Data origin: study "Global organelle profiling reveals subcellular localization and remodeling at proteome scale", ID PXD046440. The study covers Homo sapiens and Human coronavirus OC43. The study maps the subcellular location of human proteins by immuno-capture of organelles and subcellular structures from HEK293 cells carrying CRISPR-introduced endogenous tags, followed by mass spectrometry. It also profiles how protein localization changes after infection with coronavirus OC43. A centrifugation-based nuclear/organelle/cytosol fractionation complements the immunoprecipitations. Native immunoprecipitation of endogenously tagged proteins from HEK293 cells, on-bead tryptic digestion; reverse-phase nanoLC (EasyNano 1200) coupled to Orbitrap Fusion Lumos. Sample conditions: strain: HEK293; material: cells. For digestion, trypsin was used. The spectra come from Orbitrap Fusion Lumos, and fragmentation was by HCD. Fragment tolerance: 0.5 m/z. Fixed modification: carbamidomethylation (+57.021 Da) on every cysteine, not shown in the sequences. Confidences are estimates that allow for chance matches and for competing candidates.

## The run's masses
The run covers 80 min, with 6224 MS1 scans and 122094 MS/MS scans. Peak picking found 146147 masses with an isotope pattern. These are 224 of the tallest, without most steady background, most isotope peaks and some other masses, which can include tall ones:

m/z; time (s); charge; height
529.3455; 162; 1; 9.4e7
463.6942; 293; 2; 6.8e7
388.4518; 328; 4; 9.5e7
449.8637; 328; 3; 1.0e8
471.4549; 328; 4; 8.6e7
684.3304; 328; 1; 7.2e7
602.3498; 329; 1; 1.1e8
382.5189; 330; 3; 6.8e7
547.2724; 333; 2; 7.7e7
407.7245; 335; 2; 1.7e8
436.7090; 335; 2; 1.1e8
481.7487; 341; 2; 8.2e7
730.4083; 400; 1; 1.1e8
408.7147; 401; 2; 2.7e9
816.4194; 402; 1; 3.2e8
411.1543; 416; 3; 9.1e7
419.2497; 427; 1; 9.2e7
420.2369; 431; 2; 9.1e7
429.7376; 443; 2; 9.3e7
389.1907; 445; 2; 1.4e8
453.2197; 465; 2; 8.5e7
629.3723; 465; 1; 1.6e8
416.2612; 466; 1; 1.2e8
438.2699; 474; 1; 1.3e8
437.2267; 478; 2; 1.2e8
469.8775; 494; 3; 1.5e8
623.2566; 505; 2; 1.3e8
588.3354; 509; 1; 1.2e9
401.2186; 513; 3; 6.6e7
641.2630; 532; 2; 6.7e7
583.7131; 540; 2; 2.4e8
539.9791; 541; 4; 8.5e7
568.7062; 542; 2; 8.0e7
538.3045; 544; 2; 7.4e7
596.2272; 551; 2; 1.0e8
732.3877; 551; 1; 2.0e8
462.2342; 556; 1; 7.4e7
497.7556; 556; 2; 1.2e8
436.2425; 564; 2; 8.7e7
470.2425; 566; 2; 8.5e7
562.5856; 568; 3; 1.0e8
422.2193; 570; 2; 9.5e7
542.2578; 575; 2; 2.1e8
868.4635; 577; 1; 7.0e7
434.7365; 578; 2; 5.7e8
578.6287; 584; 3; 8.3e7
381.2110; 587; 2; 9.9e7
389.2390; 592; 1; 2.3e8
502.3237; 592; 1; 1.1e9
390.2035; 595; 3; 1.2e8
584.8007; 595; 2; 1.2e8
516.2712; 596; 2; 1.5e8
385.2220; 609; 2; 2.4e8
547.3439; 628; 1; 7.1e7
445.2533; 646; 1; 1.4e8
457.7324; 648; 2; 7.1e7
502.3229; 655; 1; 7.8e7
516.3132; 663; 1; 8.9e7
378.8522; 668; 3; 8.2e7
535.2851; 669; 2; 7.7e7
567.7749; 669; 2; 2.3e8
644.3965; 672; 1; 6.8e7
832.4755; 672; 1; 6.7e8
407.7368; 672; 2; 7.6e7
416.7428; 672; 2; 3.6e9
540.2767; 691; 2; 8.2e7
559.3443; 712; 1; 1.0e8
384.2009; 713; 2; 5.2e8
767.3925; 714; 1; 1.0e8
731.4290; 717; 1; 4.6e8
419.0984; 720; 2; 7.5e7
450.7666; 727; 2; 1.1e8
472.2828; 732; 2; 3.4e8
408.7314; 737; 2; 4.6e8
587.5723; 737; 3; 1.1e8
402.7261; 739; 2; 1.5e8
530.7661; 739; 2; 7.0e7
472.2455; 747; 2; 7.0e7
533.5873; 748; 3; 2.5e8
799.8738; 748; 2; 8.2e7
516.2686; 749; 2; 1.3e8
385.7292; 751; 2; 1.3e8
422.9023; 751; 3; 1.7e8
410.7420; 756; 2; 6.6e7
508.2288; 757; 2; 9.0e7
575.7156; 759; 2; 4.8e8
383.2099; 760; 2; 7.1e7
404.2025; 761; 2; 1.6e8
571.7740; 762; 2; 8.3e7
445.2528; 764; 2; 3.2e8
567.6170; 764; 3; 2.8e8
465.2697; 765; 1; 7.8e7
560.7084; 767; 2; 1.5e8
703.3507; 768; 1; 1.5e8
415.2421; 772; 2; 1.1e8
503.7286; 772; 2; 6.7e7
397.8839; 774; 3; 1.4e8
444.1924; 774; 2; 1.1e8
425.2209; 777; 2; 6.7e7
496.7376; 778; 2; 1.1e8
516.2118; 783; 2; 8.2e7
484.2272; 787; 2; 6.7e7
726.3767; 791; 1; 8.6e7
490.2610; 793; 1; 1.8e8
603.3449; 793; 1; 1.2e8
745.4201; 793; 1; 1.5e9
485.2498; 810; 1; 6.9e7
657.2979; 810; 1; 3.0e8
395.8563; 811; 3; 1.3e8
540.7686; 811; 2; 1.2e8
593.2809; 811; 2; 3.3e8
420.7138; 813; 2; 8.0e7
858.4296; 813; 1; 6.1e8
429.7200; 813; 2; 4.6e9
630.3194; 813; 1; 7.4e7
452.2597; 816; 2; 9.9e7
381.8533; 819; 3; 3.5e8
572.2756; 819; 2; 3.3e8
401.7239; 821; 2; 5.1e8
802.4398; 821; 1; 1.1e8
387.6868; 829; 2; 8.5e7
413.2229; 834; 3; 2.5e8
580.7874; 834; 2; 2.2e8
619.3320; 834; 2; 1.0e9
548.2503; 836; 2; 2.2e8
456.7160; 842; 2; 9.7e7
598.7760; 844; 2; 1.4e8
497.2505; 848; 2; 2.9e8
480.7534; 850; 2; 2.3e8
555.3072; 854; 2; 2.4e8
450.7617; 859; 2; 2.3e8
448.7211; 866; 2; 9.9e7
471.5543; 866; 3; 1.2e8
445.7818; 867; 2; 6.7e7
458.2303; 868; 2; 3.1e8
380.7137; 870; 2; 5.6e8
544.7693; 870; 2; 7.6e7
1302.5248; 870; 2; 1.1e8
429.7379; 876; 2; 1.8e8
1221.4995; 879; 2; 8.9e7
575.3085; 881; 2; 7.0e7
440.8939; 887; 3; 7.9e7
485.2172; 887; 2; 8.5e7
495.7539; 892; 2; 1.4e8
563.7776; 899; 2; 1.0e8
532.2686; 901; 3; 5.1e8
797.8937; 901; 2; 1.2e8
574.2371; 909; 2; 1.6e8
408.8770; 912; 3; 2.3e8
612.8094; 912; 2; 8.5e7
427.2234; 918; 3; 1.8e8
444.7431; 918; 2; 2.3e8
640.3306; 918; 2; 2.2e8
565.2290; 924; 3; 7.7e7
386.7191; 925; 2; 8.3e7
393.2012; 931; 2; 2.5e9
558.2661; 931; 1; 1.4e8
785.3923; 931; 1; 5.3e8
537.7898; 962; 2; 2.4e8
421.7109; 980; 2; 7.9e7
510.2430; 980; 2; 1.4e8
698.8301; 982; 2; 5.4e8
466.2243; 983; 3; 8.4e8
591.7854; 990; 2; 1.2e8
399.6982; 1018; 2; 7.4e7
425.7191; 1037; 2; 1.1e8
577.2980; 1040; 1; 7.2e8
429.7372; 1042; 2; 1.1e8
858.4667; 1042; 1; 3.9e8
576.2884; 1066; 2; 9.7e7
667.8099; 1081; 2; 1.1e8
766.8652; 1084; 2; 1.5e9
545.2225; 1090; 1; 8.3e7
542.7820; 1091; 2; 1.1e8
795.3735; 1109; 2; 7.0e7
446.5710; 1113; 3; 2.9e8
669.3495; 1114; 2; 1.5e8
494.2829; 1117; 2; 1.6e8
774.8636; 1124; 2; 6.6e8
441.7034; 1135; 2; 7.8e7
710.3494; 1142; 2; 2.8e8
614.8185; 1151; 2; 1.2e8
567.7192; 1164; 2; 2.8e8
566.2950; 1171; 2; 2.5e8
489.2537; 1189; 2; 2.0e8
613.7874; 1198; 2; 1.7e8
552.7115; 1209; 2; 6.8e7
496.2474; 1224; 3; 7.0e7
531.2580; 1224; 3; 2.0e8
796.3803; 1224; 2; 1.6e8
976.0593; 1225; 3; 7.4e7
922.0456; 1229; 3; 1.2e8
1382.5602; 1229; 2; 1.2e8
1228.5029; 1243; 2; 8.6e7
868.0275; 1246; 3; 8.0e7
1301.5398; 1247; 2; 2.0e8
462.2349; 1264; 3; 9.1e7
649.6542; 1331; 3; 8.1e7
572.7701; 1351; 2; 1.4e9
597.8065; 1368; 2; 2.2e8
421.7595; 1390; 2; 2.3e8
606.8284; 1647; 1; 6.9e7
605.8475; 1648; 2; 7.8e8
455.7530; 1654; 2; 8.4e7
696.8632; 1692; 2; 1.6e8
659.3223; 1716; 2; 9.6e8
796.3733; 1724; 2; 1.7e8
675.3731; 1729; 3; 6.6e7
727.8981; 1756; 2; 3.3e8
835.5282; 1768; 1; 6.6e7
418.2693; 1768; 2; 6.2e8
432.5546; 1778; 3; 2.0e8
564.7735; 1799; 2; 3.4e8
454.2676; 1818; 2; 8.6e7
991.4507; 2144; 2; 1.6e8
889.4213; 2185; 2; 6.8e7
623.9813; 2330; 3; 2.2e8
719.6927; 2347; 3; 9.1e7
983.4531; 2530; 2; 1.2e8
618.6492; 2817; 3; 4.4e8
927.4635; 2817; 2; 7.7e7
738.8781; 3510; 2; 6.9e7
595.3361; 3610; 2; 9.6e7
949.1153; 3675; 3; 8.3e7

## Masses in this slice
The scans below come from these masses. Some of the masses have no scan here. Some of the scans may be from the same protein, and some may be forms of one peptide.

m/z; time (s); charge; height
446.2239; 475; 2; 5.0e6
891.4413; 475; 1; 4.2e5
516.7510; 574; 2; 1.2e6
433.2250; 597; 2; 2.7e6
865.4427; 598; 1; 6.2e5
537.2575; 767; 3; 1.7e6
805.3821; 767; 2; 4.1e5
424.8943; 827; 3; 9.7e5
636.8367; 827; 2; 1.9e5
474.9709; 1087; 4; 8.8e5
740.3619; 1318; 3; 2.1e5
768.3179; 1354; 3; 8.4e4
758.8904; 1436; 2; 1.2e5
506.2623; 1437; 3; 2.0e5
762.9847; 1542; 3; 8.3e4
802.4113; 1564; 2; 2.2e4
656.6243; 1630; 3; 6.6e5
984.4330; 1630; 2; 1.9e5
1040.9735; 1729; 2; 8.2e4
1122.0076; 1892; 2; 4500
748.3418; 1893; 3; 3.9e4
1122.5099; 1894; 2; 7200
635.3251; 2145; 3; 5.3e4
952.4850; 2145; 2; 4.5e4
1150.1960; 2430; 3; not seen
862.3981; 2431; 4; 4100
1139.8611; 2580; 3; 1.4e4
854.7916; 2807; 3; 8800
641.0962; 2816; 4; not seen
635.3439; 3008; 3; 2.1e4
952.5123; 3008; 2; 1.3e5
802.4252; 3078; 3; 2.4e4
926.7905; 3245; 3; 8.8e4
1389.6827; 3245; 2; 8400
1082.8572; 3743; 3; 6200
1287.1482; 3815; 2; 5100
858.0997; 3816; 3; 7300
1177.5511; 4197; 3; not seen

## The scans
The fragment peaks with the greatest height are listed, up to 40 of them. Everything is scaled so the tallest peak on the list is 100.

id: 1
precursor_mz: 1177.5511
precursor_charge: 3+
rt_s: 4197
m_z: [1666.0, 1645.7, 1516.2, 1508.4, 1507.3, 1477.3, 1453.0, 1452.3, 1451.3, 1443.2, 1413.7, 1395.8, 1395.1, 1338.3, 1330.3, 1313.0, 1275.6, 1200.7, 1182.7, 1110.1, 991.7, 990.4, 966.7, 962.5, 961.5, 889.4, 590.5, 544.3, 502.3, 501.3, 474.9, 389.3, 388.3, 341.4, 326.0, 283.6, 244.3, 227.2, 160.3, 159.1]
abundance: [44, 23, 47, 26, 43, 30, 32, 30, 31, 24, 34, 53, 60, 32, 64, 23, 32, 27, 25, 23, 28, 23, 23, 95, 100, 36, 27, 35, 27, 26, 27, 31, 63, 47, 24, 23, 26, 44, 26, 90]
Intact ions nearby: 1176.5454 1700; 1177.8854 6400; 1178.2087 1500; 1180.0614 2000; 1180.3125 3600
Proposed sequence: NSWIQIIQDTINTLN(+0.98)RDEDEGIPSENEEEK, 25%; else NSWIQIIQDTIN(+0.98)TLNRDEDEGIPSENEEEK, 20%; else NSWIQIIQDTINTLNRDEDEGIPSEN(+0.98)EEEK, 15%; else NSWIQIIQ(+0.98)DTINTLNRDEDEGIPSENEEEK, 5%
The peaks do not settle the modification site.
Peaks accounted for under the best match: y8 = 961.5; immonium W = 159.1; b3 = 388.3; y24(2+) = 1395.1; y26(2+) = 1516.2; y23(2+) = 1338.3; b20(2+) = 1200.7; b4 = 501.3; b10-17 = 1182.7; y19(2+) = 1110.1; b11 = 1313.0

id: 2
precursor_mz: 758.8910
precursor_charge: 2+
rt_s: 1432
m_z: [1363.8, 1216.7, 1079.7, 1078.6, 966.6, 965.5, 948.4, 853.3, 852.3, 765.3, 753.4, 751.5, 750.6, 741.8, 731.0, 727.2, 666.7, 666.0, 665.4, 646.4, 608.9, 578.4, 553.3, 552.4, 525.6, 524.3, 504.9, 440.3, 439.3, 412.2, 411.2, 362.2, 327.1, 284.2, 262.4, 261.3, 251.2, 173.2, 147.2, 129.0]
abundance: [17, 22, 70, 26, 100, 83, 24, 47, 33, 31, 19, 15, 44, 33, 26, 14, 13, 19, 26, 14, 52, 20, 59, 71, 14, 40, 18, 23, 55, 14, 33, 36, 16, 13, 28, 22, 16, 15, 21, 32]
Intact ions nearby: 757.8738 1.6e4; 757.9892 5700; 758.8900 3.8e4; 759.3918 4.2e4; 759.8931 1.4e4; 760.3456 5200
Proposed sequence: GPFHILSSTSQTNK, 99%
Peaks accounted for: y9 = 965.5; b5 = 552.4; b4 = 439.3; a5 = 524.3; y3 = 362.2; y8 = 852.3; a4 or b8-18(2+) = 411.2; y1-18 = 129.0; y7 = 765.3; b6 = 665.4; y10 = 1078.6; y9-17 = 948.4; b4 13C = 440.3; y2 = 261.3; y1 = 147.2; b11(2+) = 578.4; b3-18 = 284.2

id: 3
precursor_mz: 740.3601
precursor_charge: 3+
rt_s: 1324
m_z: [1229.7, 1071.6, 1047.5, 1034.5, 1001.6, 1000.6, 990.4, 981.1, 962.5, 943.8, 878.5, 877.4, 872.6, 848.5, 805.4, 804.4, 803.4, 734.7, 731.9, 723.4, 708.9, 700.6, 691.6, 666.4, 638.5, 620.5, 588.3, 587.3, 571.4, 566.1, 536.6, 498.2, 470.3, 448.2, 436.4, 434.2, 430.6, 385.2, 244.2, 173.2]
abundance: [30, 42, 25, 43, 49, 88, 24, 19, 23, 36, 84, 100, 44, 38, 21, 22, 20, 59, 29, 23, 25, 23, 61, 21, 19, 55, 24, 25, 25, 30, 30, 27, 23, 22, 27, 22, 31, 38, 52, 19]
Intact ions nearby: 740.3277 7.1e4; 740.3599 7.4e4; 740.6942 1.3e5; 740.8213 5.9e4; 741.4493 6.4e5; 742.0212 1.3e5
Proposed sequence: ERFENSNIGTAGASDVHVTSK, 90%
Peaks accounted for: b7 = 877.4; y10 = 1000.6; precursor-18(3+) = 734.7; y10 13C = 1001.6; y8 = 872.6; y11 = 1071.6; y13 = 1229.7; y11(2+) = 536.6; b10-18(2+) = 566.1; y5 = 571.4; b9 = 1047.5; y12(2+) = 587.3; b14-18(2+) = 708.9; b8 = 990.4; a8 = 962.5; y4 = 434.2

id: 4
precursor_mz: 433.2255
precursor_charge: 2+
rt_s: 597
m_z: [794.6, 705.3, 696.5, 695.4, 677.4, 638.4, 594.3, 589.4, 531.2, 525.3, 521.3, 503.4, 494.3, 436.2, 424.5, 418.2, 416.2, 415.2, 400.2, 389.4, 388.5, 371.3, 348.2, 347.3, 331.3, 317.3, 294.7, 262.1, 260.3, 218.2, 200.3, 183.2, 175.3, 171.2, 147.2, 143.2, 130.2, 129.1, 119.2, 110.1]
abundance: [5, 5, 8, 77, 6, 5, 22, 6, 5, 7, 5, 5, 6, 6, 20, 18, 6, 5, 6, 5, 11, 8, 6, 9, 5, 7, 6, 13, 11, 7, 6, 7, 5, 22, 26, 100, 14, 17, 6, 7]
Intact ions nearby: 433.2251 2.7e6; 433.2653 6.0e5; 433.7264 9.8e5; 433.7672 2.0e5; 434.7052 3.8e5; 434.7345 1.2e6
Proposed sequence: AVTCSSIK, 99%
Peaks accounted for: a2 = 143.2; y6 = 695.4; y1 = 147.2; y5 = 594.3; b2 = 171.2; precursor-18(2+) = 424.5; y1-18 = 129.1; y2 = 260.3; y3 = 347.3; y6 13C = 696.5; y6-18 = 677.4; y7 = 794.6

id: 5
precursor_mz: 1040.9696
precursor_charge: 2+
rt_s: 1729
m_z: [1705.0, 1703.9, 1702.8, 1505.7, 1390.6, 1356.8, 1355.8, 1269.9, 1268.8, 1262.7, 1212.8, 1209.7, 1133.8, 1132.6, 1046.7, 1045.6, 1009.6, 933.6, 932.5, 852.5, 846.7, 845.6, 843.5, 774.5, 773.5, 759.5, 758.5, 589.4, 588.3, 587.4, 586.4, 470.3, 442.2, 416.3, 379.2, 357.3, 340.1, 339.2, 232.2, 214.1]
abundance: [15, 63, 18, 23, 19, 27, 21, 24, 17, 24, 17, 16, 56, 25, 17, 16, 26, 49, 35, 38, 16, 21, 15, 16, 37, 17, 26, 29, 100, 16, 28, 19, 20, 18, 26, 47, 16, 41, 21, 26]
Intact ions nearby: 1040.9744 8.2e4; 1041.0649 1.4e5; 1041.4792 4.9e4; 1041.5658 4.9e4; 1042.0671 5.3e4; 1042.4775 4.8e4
Proposed sequence: SSGM(+15.99)PTDQESLSSGDAVLQR, 90%
Peaks accounted for: y9 = 932.5; y5 = 586.4; b4 = 379.2; b3-18 = 214.1; y7 = 758.5; y11 = 1132.6; y8 = 845.6; b3 = 232.2; y3 = 416.3; y16 = 1702.8; y10 = 1045.6

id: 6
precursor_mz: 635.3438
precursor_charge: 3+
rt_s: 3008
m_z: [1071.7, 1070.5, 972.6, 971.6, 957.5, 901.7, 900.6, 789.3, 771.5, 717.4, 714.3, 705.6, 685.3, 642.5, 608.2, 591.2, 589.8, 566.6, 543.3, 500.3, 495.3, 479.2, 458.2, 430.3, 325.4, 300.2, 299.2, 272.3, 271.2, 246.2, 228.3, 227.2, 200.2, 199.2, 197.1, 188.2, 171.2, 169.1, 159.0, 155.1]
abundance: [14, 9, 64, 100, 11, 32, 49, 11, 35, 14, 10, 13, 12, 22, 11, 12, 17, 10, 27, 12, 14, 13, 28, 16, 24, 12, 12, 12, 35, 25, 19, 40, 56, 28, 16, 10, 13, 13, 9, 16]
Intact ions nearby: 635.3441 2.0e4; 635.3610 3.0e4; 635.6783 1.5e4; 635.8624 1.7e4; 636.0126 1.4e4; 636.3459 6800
Proposed sequence: IILPVQGPEPAAEMPDVK, 99%
Peaks accounted for: b2 = 227.2; y4 = 458.2; a2 = 199.2; y2 = 246.2; y9(2+) = 479.2; y13(2+) = 685.3; y9 = 957.5; y7 = 789.3

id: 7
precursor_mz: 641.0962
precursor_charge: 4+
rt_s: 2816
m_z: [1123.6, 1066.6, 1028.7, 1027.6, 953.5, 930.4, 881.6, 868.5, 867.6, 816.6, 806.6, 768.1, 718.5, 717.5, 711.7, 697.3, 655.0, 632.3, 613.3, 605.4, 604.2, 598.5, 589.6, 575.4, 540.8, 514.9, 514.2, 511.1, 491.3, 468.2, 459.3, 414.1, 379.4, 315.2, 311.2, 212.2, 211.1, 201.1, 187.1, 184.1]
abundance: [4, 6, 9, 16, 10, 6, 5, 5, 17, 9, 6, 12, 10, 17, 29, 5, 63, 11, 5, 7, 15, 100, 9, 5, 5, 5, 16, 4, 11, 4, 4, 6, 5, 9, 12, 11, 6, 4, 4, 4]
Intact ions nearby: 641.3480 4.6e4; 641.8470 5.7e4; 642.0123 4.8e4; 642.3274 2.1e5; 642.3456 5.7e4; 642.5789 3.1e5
Proposed sequence: RENISHNTQDILIPNVLLSQEK, 99%
Peaks accounted for: b10(2+) = 598.5; b11(2+) or y17(3+) = 655.0; b12(2+) = 711.7; y6 = 717.5; y9(2+) = 514.2; y9 = 1027.6; y5 = 604.2; b13(2+) = 768.1; y4 = 491.3; y6 13C = 718.5; y7 or b14(2+) = 816.6; y9 13C = 1028.7; y5 13C = 605.4; y8 = 930.4; b9(2+) = 540.8; y10-17 = 1123.6

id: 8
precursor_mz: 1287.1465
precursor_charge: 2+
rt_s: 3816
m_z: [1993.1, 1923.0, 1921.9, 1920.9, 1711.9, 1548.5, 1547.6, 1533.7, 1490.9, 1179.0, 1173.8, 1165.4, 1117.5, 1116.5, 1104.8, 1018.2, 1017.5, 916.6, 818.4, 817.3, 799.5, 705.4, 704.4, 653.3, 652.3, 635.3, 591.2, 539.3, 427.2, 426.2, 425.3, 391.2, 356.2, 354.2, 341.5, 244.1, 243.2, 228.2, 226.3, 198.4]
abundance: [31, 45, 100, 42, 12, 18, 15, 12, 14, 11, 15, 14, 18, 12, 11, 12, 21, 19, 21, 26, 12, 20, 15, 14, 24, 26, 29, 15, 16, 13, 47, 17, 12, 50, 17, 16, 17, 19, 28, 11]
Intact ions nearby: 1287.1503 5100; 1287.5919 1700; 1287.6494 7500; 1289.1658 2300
Proposed sequence: LNPQQAPLYGDCVVTVLLAEEDK with an M+1 precursor, 70%; else LNPQQ(+0.98)APLYGDCVVTVLLAEEDK, 15%; else LNPQ(+0.98)QAPLYGDCVVTVLLAEEDK, 10%
The 1 Da shift has two readings: isotope or deamidation.
Peaks accounted for under the best match: a4 = 425.3; y17 = 1920.9; y5 = 591.2; b6-17 = 635.3; y7 = 817.3; b6 = 652.3; y9 = 1017.5; b2 = 228.2; y8 = 916.6; y3 = 391.2; y6 = 704.4; y14 = 1547.6; y13 = 1490.9; y10 = 1116.5; y7-18 = 799.5

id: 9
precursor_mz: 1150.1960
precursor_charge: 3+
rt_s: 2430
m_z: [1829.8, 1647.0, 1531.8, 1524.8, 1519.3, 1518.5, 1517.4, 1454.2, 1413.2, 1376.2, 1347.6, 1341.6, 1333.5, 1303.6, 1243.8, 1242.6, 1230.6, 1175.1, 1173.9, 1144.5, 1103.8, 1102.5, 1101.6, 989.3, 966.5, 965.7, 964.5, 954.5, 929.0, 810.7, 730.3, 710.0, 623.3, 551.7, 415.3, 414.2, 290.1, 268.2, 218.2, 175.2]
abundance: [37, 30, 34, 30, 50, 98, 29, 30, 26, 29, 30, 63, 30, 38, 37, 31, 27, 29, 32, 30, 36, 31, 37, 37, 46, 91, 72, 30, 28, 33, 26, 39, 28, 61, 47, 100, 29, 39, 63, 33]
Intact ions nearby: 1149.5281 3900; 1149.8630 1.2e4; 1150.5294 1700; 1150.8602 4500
Proposed sequence: LEGADHSCTMGDAEEAQ(+0.98)IDDEAHPVLLQPVAK with an M+1 precursor, 45%; else LEGADHSCTMGDAEEAQIDDEAHPVLLQPVAK with an M+2 precursor, 35%; else LEGADHSCTMGDAEEAQIDDEAHPVLLQ(+0.98)PVAK with an M+1 precursor, 10%
The 1 Da shift has two readings: isotope or deamidation.
Peaks accounted for under the best match: y4 = 414.2; y9 = 964.5; y2 = 218.2; b7 = 710.0; y10 = 1101.6; y14 = 1531.8; b22(2+) or y22(2+) = 1173.9; b23(2+) = 1242.6; b28(2+) = 1517.4; b6 = 623.3; y23-17(2+) or y23-18(2+) = 1230.6; y26(2+) = 1413.2

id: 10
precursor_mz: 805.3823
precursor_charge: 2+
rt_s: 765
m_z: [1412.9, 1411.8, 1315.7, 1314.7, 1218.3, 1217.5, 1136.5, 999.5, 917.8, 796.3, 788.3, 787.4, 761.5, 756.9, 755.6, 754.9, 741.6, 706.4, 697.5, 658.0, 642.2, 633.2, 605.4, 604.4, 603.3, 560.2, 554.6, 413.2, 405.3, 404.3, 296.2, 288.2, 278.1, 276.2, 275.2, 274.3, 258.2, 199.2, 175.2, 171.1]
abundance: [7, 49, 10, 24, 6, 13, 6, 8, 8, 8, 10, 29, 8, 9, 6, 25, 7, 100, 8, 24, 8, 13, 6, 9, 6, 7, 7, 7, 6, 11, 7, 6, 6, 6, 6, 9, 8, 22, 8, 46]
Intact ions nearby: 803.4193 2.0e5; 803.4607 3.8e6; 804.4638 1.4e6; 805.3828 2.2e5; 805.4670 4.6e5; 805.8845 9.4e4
Proposed sequence: TPPPGQDTQQFHEK, 99%
Peaks accounted for: y12(2+) = 706.4; y12 = 1411.8; a2 = 171.1; y13(2+) = 754.9; y11 = 1314.7; y11(2+) = 658.0; b2 = 199.2; y10 = 1217.5; y11 13C = 1315.7; y7 = 917.8; y2-18 = 258.2; y12-18(2+) = 697.5; y12 13C = 1412.9; y3 = 413.2; b3 = 296.2; y2 = 276.2; b3-18 = 278.1; y10 13C = 1218.3

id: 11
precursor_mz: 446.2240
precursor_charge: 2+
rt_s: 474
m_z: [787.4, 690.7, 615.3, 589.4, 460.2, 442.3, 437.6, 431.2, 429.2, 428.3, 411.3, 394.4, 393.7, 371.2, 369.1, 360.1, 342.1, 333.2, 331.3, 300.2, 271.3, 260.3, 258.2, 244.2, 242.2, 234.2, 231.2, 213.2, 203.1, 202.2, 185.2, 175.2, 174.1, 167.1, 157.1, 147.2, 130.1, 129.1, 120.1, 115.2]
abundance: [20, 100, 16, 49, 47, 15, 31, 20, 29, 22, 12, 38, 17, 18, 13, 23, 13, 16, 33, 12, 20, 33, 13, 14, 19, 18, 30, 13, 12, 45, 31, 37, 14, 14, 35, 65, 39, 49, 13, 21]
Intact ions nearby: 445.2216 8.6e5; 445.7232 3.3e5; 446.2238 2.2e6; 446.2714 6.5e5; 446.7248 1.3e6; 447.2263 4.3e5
Proposed sequence: SNTEEALK, 99%
Peaks accounted for: y1 = 147.2; y5 = 589.4; y1-18 = 129.1; y4 = 460.2; b2 = 202.2; y2 = 260.3; y3 = 331.3; precursor-18(2+) = 437.6; b2-17 = 185.2; y2-18 = 242.2; b6-17 = 615.3; y4-18 = 442.3; a2 = 174.1

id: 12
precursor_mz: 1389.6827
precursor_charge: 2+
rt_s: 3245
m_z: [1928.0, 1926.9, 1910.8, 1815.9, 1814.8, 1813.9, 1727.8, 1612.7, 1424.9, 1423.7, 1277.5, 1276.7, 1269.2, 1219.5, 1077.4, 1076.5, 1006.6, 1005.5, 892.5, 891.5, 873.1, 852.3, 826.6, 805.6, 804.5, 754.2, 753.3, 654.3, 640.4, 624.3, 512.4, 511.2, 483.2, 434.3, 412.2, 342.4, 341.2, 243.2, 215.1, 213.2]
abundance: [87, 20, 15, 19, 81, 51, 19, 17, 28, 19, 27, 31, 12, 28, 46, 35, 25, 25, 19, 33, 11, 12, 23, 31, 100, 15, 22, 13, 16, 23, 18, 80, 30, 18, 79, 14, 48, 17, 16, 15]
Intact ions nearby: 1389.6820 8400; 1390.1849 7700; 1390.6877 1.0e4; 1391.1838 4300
Proposed sequence: ELVPDQAVISDSTFSLANSPGSESVTK, 90%
Peaks accounted for: y8 = 804.5; y18 = 1813.9; y11 = 1076.5; y9 = 891.5; y8 13C = 805.6; y13 = 1276.7; y24(2+) = 1219.5; y13 13C = 1277.5; y10 = 1005.5; b7 = 753.3; y19 = 1926.9; y9 13C = 892.5; y14 = 1423.7; y4 = 434.3; b2 = 243.2; a2 = 215.1; a6 = 654.3; b8 = 852.3

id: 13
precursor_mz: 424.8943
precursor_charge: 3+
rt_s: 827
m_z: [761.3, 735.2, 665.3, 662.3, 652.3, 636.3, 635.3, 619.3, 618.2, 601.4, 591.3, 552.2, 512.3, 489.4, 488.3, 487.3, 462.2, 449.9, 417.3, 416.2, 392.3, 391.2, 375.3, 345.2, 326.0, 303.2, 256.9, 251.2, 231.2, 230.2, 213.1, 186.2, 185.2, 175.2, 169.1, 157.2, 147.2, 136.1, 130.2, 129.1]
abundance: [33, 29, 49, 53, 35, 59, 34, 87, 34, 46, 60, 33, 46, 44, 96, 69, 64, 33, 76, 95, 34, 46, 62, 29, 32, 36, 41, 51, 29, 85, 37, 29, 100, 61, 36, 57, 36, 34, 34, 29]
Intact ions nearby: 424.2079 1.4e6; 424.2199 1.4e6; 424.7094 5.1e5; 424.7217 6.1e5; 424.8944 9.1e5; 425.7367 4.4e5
Proposed sequence: RAYAEAVHLDK, 99%
Peaks accounted for: b4 = 462.2; y3 = 375.3; b5 = 591.3; b6 = 662.3; b3 = 391.2; y4 = 512.3; y1 = 147.2; immonium Y = 136.1; b7 = 761.3; b8(2+) = 449.9; a1 or y1-18 = 129.1

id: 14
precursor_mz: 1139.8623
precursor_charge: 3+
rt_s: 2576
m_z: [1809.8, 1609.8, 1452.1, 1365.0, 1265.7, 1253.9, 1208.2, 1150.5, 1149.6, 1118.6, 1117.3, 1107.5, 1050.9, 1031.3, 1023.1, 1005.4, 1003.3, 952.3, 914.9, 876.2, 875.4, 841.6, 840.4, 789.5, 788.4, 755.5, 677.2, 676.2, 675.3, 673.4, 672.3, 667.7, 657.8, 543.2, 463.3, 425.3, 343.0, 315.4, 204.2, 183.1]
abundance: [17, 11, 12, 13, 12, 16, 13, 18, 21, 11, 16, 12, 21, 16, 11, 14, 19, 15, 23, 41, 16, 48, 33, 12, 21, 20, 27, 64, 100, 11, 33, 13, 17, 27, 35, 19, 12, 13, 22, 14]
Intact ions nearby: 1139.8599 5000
Proposed sequence: KGEEVEPAPIVDSGTVSDQDSCLQSLPDCGVK with an M+1 precursor, 35%; else KGEEVEPAPIVDSGTVSDQ(+0.98)DSCLQSLPDCGVK, 25%; else KGEEVEPAPIVDSGTVSDQDSCLQ(+0.98)SLPDCGVK, 15%
Peaks accounted for under the best match: y6 = 675.3; y4 = 463.3; b8 = 840.4; b6 = 672.3; b5 = 543.2; y7 = 788.4; b11 = 1149.6; b15(2+) = 755.5; y9 = 1003.3; b11 13C = 1150.5; y8 = 875.4; y18(2+) = 1005.4; y7 13C = 789.5; b6 13C = 673.4

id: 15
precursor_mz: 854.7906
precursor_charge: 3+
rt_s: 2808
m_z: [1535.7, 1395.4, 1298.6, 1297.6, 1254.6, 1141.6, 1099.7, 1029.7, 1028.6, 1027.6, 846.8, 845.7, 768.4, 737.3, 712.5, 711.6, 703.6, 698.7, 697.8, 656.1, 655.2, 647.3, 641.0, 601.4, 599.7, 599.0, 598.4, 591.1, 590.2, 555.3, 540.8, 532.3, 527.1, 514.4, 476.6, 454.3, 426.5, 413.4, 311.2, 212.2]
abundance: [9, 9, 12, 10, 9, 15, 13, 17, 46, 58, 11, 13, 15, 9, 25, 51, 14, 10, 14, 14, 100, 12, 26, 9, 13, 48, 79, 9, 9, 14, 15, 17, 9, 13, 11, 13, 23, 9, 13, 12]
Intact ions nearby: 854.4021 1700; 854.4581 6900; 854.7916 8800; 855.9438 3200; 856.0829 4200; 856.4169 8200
Proposed sequence: RENISHNTQDILIPN(+0.98)VLLSQEK, 15%; else RENISHNTQDILIPNVLLSQ(+0.98)EK, 15%; else RENISHNTQ(+0.98)DILIPNVLLSQEK, 15%; else RENISHN(+0.98)TQDILIPNVLLSQEK, 10%
The peaks do not settle the modification site.
Peaks accounted for under the best match: y17(3+) or b11(2+) = 655.2; b10(2+) = 598.4; b18-18(2+) = 1027.6; b12(2+) = 711.6; b7(2+) = 426.5; b9(2+) = 540.8; b13(2+) = 768.4; y10 = 1141.6; y11 = 1254.6; b6 = 737.3

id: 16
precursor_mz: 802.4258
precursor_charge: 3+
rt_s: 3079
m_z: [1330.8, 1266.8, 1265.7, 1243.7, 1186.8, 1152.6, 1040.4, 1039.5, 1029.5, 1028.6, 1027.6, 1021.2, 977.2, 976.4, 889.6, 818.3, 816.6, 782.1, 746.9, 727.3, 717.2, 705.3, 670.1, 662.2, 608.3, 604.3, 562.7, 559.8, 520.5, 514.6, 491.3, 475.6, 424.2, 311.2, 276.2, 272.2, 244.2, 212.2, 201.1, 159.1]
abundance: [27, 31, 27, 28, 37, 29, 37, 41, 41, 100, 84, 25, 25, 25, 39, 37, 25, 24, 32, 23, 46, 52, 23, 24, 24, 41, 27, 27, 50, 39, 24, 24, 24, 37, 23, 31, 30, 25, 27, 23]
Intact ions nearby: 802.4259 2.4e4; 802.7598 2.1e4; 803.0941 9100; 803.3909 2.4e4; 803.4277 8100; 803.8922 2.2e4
Relative to scan 7, the neutral mass is about 156.10 Da lighter. The peaks in common include scan 7's y4, y5, y6, y9 and y9(2+). Moved by the same mass, divided by the ion's charge: that scan's b10(2+) to 520.5 (b9(2+) here).
Proposed sequence: ENISHNTQDILIPNVLLSQEK, 99%
Peaks accounted for: y9 = 1027.6; b9(2+) = 520.5; y6 = 717.2; y5 = 604.3; b9 = 1039.5; y9(2+) = 514.6; b2 = 244.2; b10 = 1152.6; b11 = 1265.7; y7 = 816.6; y4 = 491.3; y2 = 276.2

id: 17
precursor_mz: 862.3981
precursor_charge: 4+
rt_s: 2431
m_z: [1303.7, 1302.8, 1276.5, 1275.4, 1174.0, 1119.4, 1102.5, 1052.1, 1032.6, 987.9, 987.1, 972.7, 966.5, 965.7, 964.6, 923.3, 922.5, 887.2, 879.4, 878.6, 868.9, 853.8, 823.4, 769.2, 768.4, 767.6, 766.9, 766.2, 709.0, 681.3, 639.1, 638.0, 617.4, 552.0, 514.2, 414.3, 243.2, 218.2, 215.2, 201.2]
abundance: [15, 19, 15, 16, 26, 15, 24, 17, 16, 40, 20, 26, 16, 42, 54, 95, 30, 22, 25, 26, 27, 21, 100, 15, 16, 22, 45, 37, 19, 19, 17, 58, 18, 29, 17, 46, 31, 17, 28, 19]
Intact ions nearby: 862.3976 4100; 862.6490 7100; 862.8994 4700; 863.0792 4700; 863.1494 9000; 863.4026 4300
Proposed sequence: LEGADHSCTMGDAEEAQIDDEAHPVLLQPVAK, 90%
Peaks accounted for: y15(2+) = 823.4; b12(2+) = 638.0; y9 = 964.6; y4 = 414.3; y14(2+) = 766.9; y27(3+) = 987.9; b2 = 243.2; y17(2+) = 922.5; b10(2+) = 552.0; a2 = 215.2; b10 = 1102.5; y16(2+) = 887.2; y18(2+) = 987.1; y2-17 = 201.2; y13(2+) = 709.0; y2 = 218.2

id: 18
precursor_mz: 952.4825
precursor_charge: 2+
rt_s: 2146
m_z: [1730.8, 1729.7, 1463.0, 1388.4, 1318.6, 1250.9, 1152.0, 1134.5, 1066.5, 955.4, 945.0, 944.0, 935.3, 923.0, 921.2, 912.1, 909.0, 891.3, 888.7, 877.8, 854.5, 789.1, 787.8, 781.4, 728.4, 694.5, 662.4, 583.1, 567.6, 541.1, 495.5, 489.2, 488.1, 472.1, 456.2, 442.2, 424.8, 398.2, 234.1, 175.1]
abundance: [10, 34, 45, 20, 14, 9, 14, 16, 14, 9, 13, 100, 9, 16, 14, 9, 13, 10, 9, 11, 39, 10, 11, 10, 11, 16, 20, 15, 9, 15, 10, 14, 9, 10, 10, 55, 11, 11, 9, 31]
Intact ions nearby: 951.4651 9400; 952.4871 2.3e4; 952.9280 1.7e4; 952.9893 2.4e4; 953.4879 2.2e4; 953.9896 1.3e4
Proposed sequence: RIGDVLVNQFSGENAER, 99%
Peaks accounted for: b4 = 442.2; y13 = 1463.0; b16 = 1729.7; y1 = 175.1; y10-17 = 1134.5; b5 = 541.1; y4 = 489.2; b16 13C = 1730.8; y8-18 = 891.3; y4-17 = 472.1

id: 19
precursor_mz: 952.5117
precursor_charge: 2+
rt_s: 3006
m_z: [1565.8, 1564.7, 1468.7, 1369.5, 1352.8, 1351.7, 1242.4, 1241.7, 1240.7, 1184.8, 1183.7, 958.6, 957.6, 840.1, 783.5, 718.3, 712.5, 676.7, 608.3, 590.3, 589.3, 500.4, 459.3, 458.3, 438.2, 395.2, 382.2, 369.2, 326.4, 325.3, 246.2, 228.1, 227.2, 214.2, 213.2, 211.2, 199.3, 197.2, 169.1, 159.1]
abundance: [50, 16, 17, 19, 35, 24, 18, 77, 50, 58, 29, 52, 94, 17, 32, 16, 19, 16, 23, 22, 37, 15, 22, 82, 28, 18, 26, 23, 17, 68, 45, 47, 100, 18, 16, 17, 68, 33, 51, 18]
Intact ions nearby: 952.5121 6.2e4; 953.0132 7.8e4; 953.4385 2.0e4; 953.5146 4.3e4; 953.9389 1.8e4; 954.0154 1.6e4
Same neutral mass as scan 6, in a different charge state and at about the same time. Recurring here: that scan's b2, y2, y4 and y9.
Proposed sequence: IILPVQGPEPAAEMPDVK, 99%
Peaks accounted for: b2 = 227.2; y9 = 957.6; y4 = 458.3; a2 = 199.3; y9 13C = 958.6; y12 = 1240.7; y2 = 246.2; y5 = 589.3; y11 = 1183.7; y13-17 = 1351.7; y4 13C = 459.3; y6 = 718.3; y15 = 1564.7

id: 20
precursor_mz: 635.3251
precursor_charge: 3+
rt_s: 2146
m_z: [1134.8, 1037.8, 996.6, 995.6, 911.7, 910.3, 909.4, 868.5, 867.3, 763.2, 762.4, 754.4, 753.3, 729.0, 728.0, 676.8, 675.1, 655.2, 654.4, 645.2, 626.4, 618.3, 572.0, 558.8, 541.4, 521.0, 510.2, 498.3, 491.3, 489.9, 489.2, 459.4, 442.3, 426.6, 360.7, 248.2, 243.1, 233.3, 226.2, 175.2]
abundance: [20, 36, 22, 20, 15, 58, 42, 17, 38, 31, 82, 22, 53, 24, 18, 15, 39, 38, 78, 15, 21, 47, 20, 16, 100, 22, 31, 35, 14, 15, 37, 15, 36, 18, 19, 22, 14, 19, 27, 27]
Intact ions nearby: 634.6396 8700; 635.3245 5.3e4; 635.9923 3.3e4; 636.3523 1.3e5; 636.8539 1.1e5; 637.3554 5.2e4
The same neutral mass as scan 18, in a different charge state and at about the same time. The peaks in common include that scan's b4, b5, y1 and y4.
Proposed sequence: RIGDVLVNQFSGENAER, 99%
Peaks accounted for: b5 = 541.4; y7 = 762.4; b6 = 654.4; y5 = 618.3; y8 = 909.4; y4 = 489.2; b4 = 442.3; b9(2+) = 498.3; y7 13C = 763.2; y1 = 175.2; b9 = 995.6; b10(2+) = 572.0

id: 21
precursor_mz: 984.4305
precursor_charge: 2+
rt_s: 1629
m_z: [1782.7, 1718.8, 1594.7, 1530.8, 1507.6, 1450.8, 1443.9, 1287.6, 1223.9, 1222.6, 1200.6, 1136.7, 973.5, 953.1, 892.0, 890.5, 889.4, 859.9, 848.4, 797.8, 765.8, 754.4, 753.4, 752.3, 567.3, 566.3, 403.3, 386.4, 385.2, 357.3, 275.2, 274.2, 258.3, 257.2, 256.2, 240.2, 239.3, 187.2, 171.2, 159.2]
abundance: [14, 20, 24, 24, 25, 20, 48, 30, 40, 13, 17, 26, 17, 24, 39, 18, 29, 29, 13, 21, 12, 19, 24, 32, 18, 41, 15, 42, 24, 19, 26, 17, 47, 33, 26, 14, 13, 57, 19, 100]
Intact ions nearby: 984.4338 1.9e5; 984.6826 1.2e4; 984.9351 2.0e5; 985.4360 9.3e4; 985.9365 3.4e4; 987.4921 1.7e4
Proposed sequence: SVSTSGYSYM(+15.99)HWYQQK, 99%
Peaks accounted for: b2 = 187.2; y4 = 566.3; y2-18 = 257.2; y5 = 752.3; y6 = 889.4; y2 = 275.2; b3-18 = 256.2; y3-18 = 385.2; y12(2+) = 797.8; b4-18 = 357.3; y6 13C = 890.5; y4 13C = 567.3; b3 = 274.2; y3 = 403.3

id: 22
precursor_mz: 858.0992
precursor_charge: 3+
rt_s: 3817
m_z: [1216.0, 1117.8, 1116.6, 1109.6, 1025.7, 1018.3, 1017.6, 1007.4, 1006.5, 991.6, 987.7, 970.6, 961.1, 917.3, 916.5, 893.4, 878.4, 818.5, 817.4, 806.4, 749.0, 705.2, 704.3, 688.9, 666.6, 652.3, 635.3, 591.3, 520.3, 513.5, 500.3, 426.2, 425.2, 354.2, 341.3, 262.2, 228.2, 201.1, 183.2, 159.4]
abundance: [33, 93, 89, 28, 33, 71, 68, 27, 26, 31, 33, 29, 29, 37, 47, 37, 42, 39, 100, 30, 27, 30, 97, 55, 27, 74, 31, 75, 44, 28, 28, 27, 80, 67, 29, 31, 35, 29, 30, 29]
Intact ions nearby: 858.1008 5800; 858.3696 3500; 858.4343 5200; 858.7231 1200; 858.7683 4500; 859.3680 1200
Proposed sequence: LNPQQAPLYGDCVVTVLLAEEDK, 99%
Peaks accounted for: y7 = 817.4; y6 = 704.3; y10 = 1116.6; y5 = 591.3; b6 = 652.3; b19-18(2+) = 1018.3; y9 = 1017.6; y8 = 916.5; y4 = 520.3; b16(2+) = 878.4; y7 13C = 818.5; b2 = 228.2; b9 = 1025.7; b6-17 = 635.3; y2 = 262.2; b18(2+) = 991.6; y6 13C = 705.2; y17(2+) = 961.1; b9(2+) = 513.5

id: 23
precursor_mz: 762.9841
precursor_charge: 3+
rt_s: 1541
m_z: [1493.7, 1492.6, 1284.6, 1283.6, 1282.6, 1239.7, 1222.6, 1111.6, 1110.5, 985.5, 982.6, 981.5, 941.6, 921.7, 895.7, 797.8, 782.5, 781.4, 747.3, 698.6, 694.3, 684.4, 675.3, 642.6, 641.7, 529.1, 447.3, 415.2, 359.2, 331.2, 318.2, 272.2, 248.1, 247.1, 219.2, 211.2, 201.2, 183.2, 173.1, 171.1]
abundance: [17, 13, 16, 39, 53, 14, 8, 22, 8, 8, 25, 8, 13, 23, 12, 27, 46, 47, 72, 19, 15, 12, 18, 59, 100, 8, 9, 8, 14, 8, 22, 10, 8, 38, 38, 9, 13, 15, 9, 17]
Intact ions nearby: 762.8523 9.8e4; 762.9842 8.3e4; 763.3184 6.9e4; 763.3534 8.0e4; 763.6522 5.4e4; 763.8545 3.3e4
Proposed sequence: DMAECSTPLPEDCSPTHSPR, 99%
Peaks accounted for: y11(2+) = 641.7; y13(2+) = 747.3; y11 = 1282.6; y7 = 781.4; y11 13C = 1283.6; a2 = 219.2; b2 = 247.1; y14(2+) or b14(2+) = 797.8; b3 = 318.2; y12(2+) = 698.6; y6 or b6 = 694.3; y3 = 359.2; y8 = 941.6; y13 = 1492.6; y2 = 272.2; b4 = 447.3; y9(2+) = 529.1; y17(2+) = 985.5

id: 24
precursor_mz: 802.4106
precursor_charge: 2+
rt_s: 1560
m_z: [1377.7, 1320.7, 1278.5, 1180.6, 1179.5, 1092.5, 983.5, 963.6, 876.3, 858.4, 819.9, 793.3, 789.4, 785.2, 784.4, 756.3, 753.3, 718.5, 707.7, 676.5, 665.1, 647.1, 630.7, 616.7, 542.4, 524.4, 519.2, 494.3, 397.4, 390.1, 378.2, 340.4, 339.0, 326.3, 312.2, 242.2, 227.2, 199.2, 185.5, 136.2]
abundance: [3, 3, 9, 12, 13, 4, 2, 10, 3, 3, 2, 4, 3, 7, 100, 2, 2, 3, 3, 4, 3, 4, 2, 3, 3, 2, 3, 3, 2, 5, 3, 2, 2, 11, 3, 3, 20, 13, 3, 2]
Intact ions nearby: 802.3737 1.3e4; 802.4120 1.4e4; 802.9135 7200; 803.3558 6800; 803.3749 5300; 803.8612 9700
Proposed sequence: LLVVSESSAAQEQDK, 99%
Peaks accounted for: b2 = 227.2; y11 = 1179.5; a2 = 199.2; y11 13C = 1180.6; b3 = 326.3; y9 = 963.6; y12 = 1278.5; y3 = 390.1; y10 = 1092.5; precursor-18(2+) = 793.3; y13 = 1377.7; y8 = 876.3; y4 = 519.2; y6 = 718.5; y8-18 = 858.4; y7 = 789.4; b5-18 = 494.3; a4 = 397.4

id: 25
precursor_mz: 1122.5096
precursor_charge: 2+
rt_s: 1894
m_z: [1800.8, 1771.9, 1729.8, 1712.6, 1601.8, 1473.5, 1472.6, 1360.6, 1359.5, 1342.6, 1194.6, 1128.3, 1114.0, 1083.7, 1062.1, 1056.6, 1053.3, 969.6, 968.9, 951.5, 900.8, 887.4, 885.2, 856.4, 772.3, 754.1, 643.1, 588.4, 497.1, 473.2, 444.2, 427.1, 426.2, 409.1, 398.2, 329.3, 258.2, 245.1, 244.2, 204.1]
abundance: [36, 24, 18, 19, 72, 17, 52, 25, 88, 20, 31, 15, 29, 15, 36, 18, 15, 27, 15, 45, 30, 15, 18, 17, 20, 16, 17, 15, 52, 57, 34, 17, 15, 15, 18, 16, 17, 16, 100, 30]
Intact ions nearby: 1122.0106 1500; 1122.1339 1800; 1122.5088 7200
Proposed sequence: DQVTAQEIFQ(+0.98)DNHEDGPTAK, 45%; else DQVTAQEIFQDN(+0.98)HEDGPTAK, 45%
The peaks do not settle the modification site.
Peaks accounted for under the best match: b2 = 244.2; y12 = 1359.5; y14 = 1601.8; y5 = 473.2; y13 = 1472.6; b5-18 = 497.1; y17(2+) = 951.5; y16 = 1800.8; b4 = 444.2; y16(2+) = 900.8; y12 13C = 1360.6; b15 = 1771.9; y12-17 = 1342.6; b7 = 772.3; y15 = 1729.8; y4-18 = 398.2; y13 13C = 1473.5; b4-17 = 427.1; y15-18(2+) = 856.4; y6 = 588.4; b4-18 = 426.2

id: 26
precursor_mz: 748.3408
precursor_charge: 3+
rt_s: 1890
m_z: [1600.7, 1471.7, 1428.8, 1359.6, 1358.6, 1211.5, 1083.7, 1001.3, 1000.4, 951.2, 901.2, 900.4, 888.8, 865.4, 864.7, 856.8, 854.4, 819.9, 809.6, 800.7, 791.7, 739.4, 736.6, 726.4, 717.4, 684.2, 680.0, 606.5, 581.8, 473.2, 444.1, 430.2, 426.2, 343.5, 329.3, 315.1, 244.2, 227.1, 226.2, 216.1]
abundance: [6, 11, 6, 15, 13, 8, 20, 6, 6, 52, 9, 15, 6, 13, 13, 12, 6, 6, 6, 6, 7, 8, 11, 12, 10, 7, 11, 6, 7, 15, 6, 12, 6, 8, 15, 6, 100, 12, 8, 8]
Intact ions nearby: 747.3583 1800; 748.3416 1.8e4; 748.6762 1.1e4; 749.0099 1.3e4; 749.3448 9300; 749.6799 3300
Proposed sequence: DQVTAQEIFQDNHEDGPTAK, 99%
Peaks accounted for: b2 = 244.2; y17(2+) = 951.2; y16(2+) = 900.4; y5 = 473.2; y12 = 1358.6; y15(2+) = 865.4; b2-17 = 227.1; y13(2+) = 736.6; y12(2+) = 680.0; y13 = 1471.7; y7 = 717.4; b2-18 = 226.2; a2 = 216.1; y11 = 1211.5; y18(2+) = 1000.4; y14 = 1600.7; a3 = 315.1; y11(2+) = 606.5; b4-18 = 426.2; y8 = 854.4

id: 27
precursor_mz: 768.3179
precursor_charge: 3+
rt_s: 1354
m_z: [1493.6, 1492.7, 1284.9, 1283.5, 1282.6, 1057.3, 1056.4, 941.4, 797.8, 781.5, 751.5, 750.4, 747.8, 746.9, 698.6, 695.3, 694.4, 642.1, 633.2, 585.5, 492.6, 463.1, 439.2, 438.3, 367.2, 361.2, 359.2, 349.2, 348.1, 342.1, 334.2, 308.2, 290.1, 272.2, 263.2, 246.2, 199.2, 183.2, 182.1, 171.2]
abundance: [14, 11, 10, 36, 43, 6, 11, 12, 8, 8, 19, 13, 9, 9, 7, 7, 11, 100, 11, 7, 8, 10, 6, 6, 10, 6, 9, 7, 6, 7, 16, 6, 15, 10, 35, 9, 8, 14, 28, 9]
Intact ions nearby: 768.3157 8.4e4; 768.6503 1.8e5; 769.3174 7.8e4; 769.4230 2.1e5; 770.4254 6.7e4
Relative to scan 23, this peptide measures about 16.00 Da heavier. Recurring here: that scan's y3, y7, y8, y11, y11(2+), y12(2+), y13 and y13(2+). Moved by the same mass: that scan's b2 to 263.2, b3 to 334.2, b4 to 463.1.
Proposed sequence: DM(+15.99)AECSTPLPEDCSPTHSPR, 99%
Peaks accounted for: y11(2+) = 642.1; y11 = 1282.6; y11 13C = 1283.5; b2 = 263.2; b3 = 334.2; y8 = 941.4; y9 = 1056.4; y11-17(2+) or y11-18(2+) = 633.2; y13 = 1492.7; y6 = 694.4; y2 = 272.2; b4 = 463.1; y3 = 359.2; y13(2+) = 746.9; y7 = 781.5; y14(2+) = 797.8; y3-17 = 342.1; y12(2+) = 698.6; y9 13C = 1057.3

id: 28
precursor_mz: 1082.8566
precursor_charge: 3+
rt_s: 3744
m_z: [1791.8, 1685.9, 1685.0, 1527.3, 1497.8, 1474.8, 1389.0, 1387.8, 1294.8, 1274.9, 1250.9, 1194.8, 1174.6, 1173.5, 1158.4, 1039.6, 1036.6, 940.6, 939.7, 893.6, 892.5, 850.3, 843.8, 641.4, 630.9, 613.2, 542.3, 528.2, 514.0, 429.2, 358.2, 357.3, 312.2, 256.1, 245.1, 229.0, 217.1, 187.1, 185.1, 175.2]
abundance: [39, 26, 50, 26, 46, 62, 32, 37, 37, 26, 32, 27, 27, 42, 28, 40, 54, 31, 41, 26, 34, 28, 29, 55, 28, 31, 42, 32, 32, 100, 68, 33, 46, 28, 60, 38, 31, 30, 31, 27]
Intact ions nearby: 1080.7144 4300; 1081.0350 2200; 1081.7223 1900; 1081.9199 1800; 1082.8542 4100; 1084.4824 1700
Proposed sequence: DEIALVLFGTDGTDNPLSGGDQYQNITVHR with an M+1 precursor, 70%; else DEIALVLFGTDGTDN(+0.98)PLSGGDQYQNITVHR, 15%
Peaks accounted for under the best match: b4 = 429.2; b3 = 358.2; y13 = 1474.8; b2 = 245.1; b6 = 641.4; y19(2+) = 1036.6; y15 = 1685.0; y2 = 312.2; b5 = 542.3; y22(2+) = 1173.5; y12 = 1387.8; a2 = 217.1; y1 = 175.2; y15 13C = 1685.9; b29-18(2+) = 1527.3

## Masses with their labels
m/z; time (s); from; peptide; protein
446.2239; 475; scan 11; SNTEEALK; AKAP13
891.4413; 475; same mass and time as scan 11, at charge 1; SNTEEALK; AKAP13
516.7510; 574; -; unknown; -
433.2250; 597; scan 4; AVTCSSIK; AKAP13
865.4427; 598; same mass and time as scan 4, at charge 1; AVTCSSIK; AKAP13
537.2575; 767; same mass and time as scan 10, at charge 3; TPPPGQDTQQFHEK; AKAP13
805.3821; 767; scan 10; TPPPGQDTQQFHEK; AKAP13
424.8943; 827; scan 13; RAYAEAVHLDK; BBS4
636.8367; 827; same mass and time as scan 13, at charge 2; RAYAEAVHLDK; BBS4
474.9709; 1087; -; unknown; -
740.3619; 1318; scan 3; ERFENSNIGTAGASDVHVTSK; AKAP13
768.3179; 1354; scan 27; DM(+15.99)AECSTPLPEDCSPTHSPR; AKAP13
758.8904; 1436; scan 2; GPFHILSSTSQTNK; AKAP13
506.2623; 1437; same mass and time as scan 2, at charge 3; GPFHILSSTSQTNK; AKAP13
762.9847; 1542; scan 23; DMAECSTPLPEDCSPTHSPR; AKAP13
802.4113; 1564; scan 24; LLVVSESSAAQEQDK; AKAP13
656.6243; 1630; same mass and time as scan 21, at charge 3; SVSTSGYSYM(+15.99)HWYQQK; -
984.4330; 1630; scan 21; SVSTSGYSYM(+15.99)HWYQQK; -
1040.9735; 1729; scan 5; SSGM(+15.99)PTDQESLSSGDAVLQR; AKAP13
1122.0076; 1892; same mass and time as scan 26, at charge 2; DQVTAQEIFQDNHEDGPTAK; XRCC5
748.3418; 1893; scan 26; DQVTAQEIFQDNHEDGPTAK; XRCC5
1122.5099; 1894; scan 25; DQVTAQEIFQ(+0.98)DNHEDGPTAK (site uncertain); XRCC5
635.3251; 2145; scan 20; RIGDVLVNQFSGENAER; AKAP13
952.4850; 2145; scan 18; RIGDVLVNQFSGENAER; AKAP13
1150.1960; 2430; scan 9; LEGADHSCTMGDAEEAQ(+0.98)IDDEAHPVLLQPVAK with an M+1 precursor (uncertain); AKAP13
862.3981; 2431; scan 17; LEGADHSCTMGDAEEAQIDDEAHPVLLQPVAK; AKAP13
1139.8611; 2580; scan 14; KGEEVEPAPIVDSGTVSDQDSCLQSLPDCGVK with an M+1 precursor (only a guess); AKAP13, if the peptide is right
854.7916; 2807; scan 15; RENISHNTQDILIPN(+0.98)VLLSQEK (only a guess); AKAP13, if the peptide is right
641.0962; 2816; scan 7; RENISHNTQDILIPNVLLSQEK; AKAP13
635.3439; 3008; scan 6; IILPVQGPEPAAEMPDVK; AKAP13
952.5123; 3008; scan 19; IILPVQGPEPAAEMPDVK; AKAP13
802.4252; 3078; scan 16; ENISHNTQDILIPNVLLSQEK; AKAP13
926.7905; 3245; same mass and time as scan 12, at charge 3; ELVPDQAVISDSTFSLANSPGSESVTK; AKAP13
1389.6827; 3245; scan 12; ELVPDQAVISDSTFSLANSPGSESVTK; AKAP13
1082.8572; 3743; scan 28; DEIALVLFGTDGTDNPLSGGDQYQNITVHR with an M+1 precursor (uncertain); XRCC5, if the peptide is right
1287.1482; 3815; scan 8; LNPQQAPLYGDCVVTVLLAEEDK with an M+1 precursor (uncertain); AKAP13
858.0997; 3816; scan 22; LNPQQAPLYGDCVVTVLLAEEDK; AKAP13
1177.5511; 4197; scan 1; NSWIQIIQDTINTLN(+0.98)RDEDEGIPSENEEEK (only a guess); AKAP13, if the peptide is right

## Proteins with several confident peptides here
- Scans 2, 3, 4, 5, 6, 7, 8, 9, 10, 11, 12, 16, 17, 18, 19, 20, 22, 23, 24 and 27: 15 peptides of A-kinase anchor protein 13 (AKAP13, Q12802). These scans cover residues 3-25, 429-448, 506-526, 772-798, 914-928, 931-938, 953-966, 1105-1126, 1162-1193, 1335-1352, 2076-2092, 2385-2404, 2409-2416 and 2742-2755 of its 2813 residues. Scans 1, 14 and 15 may belong here too.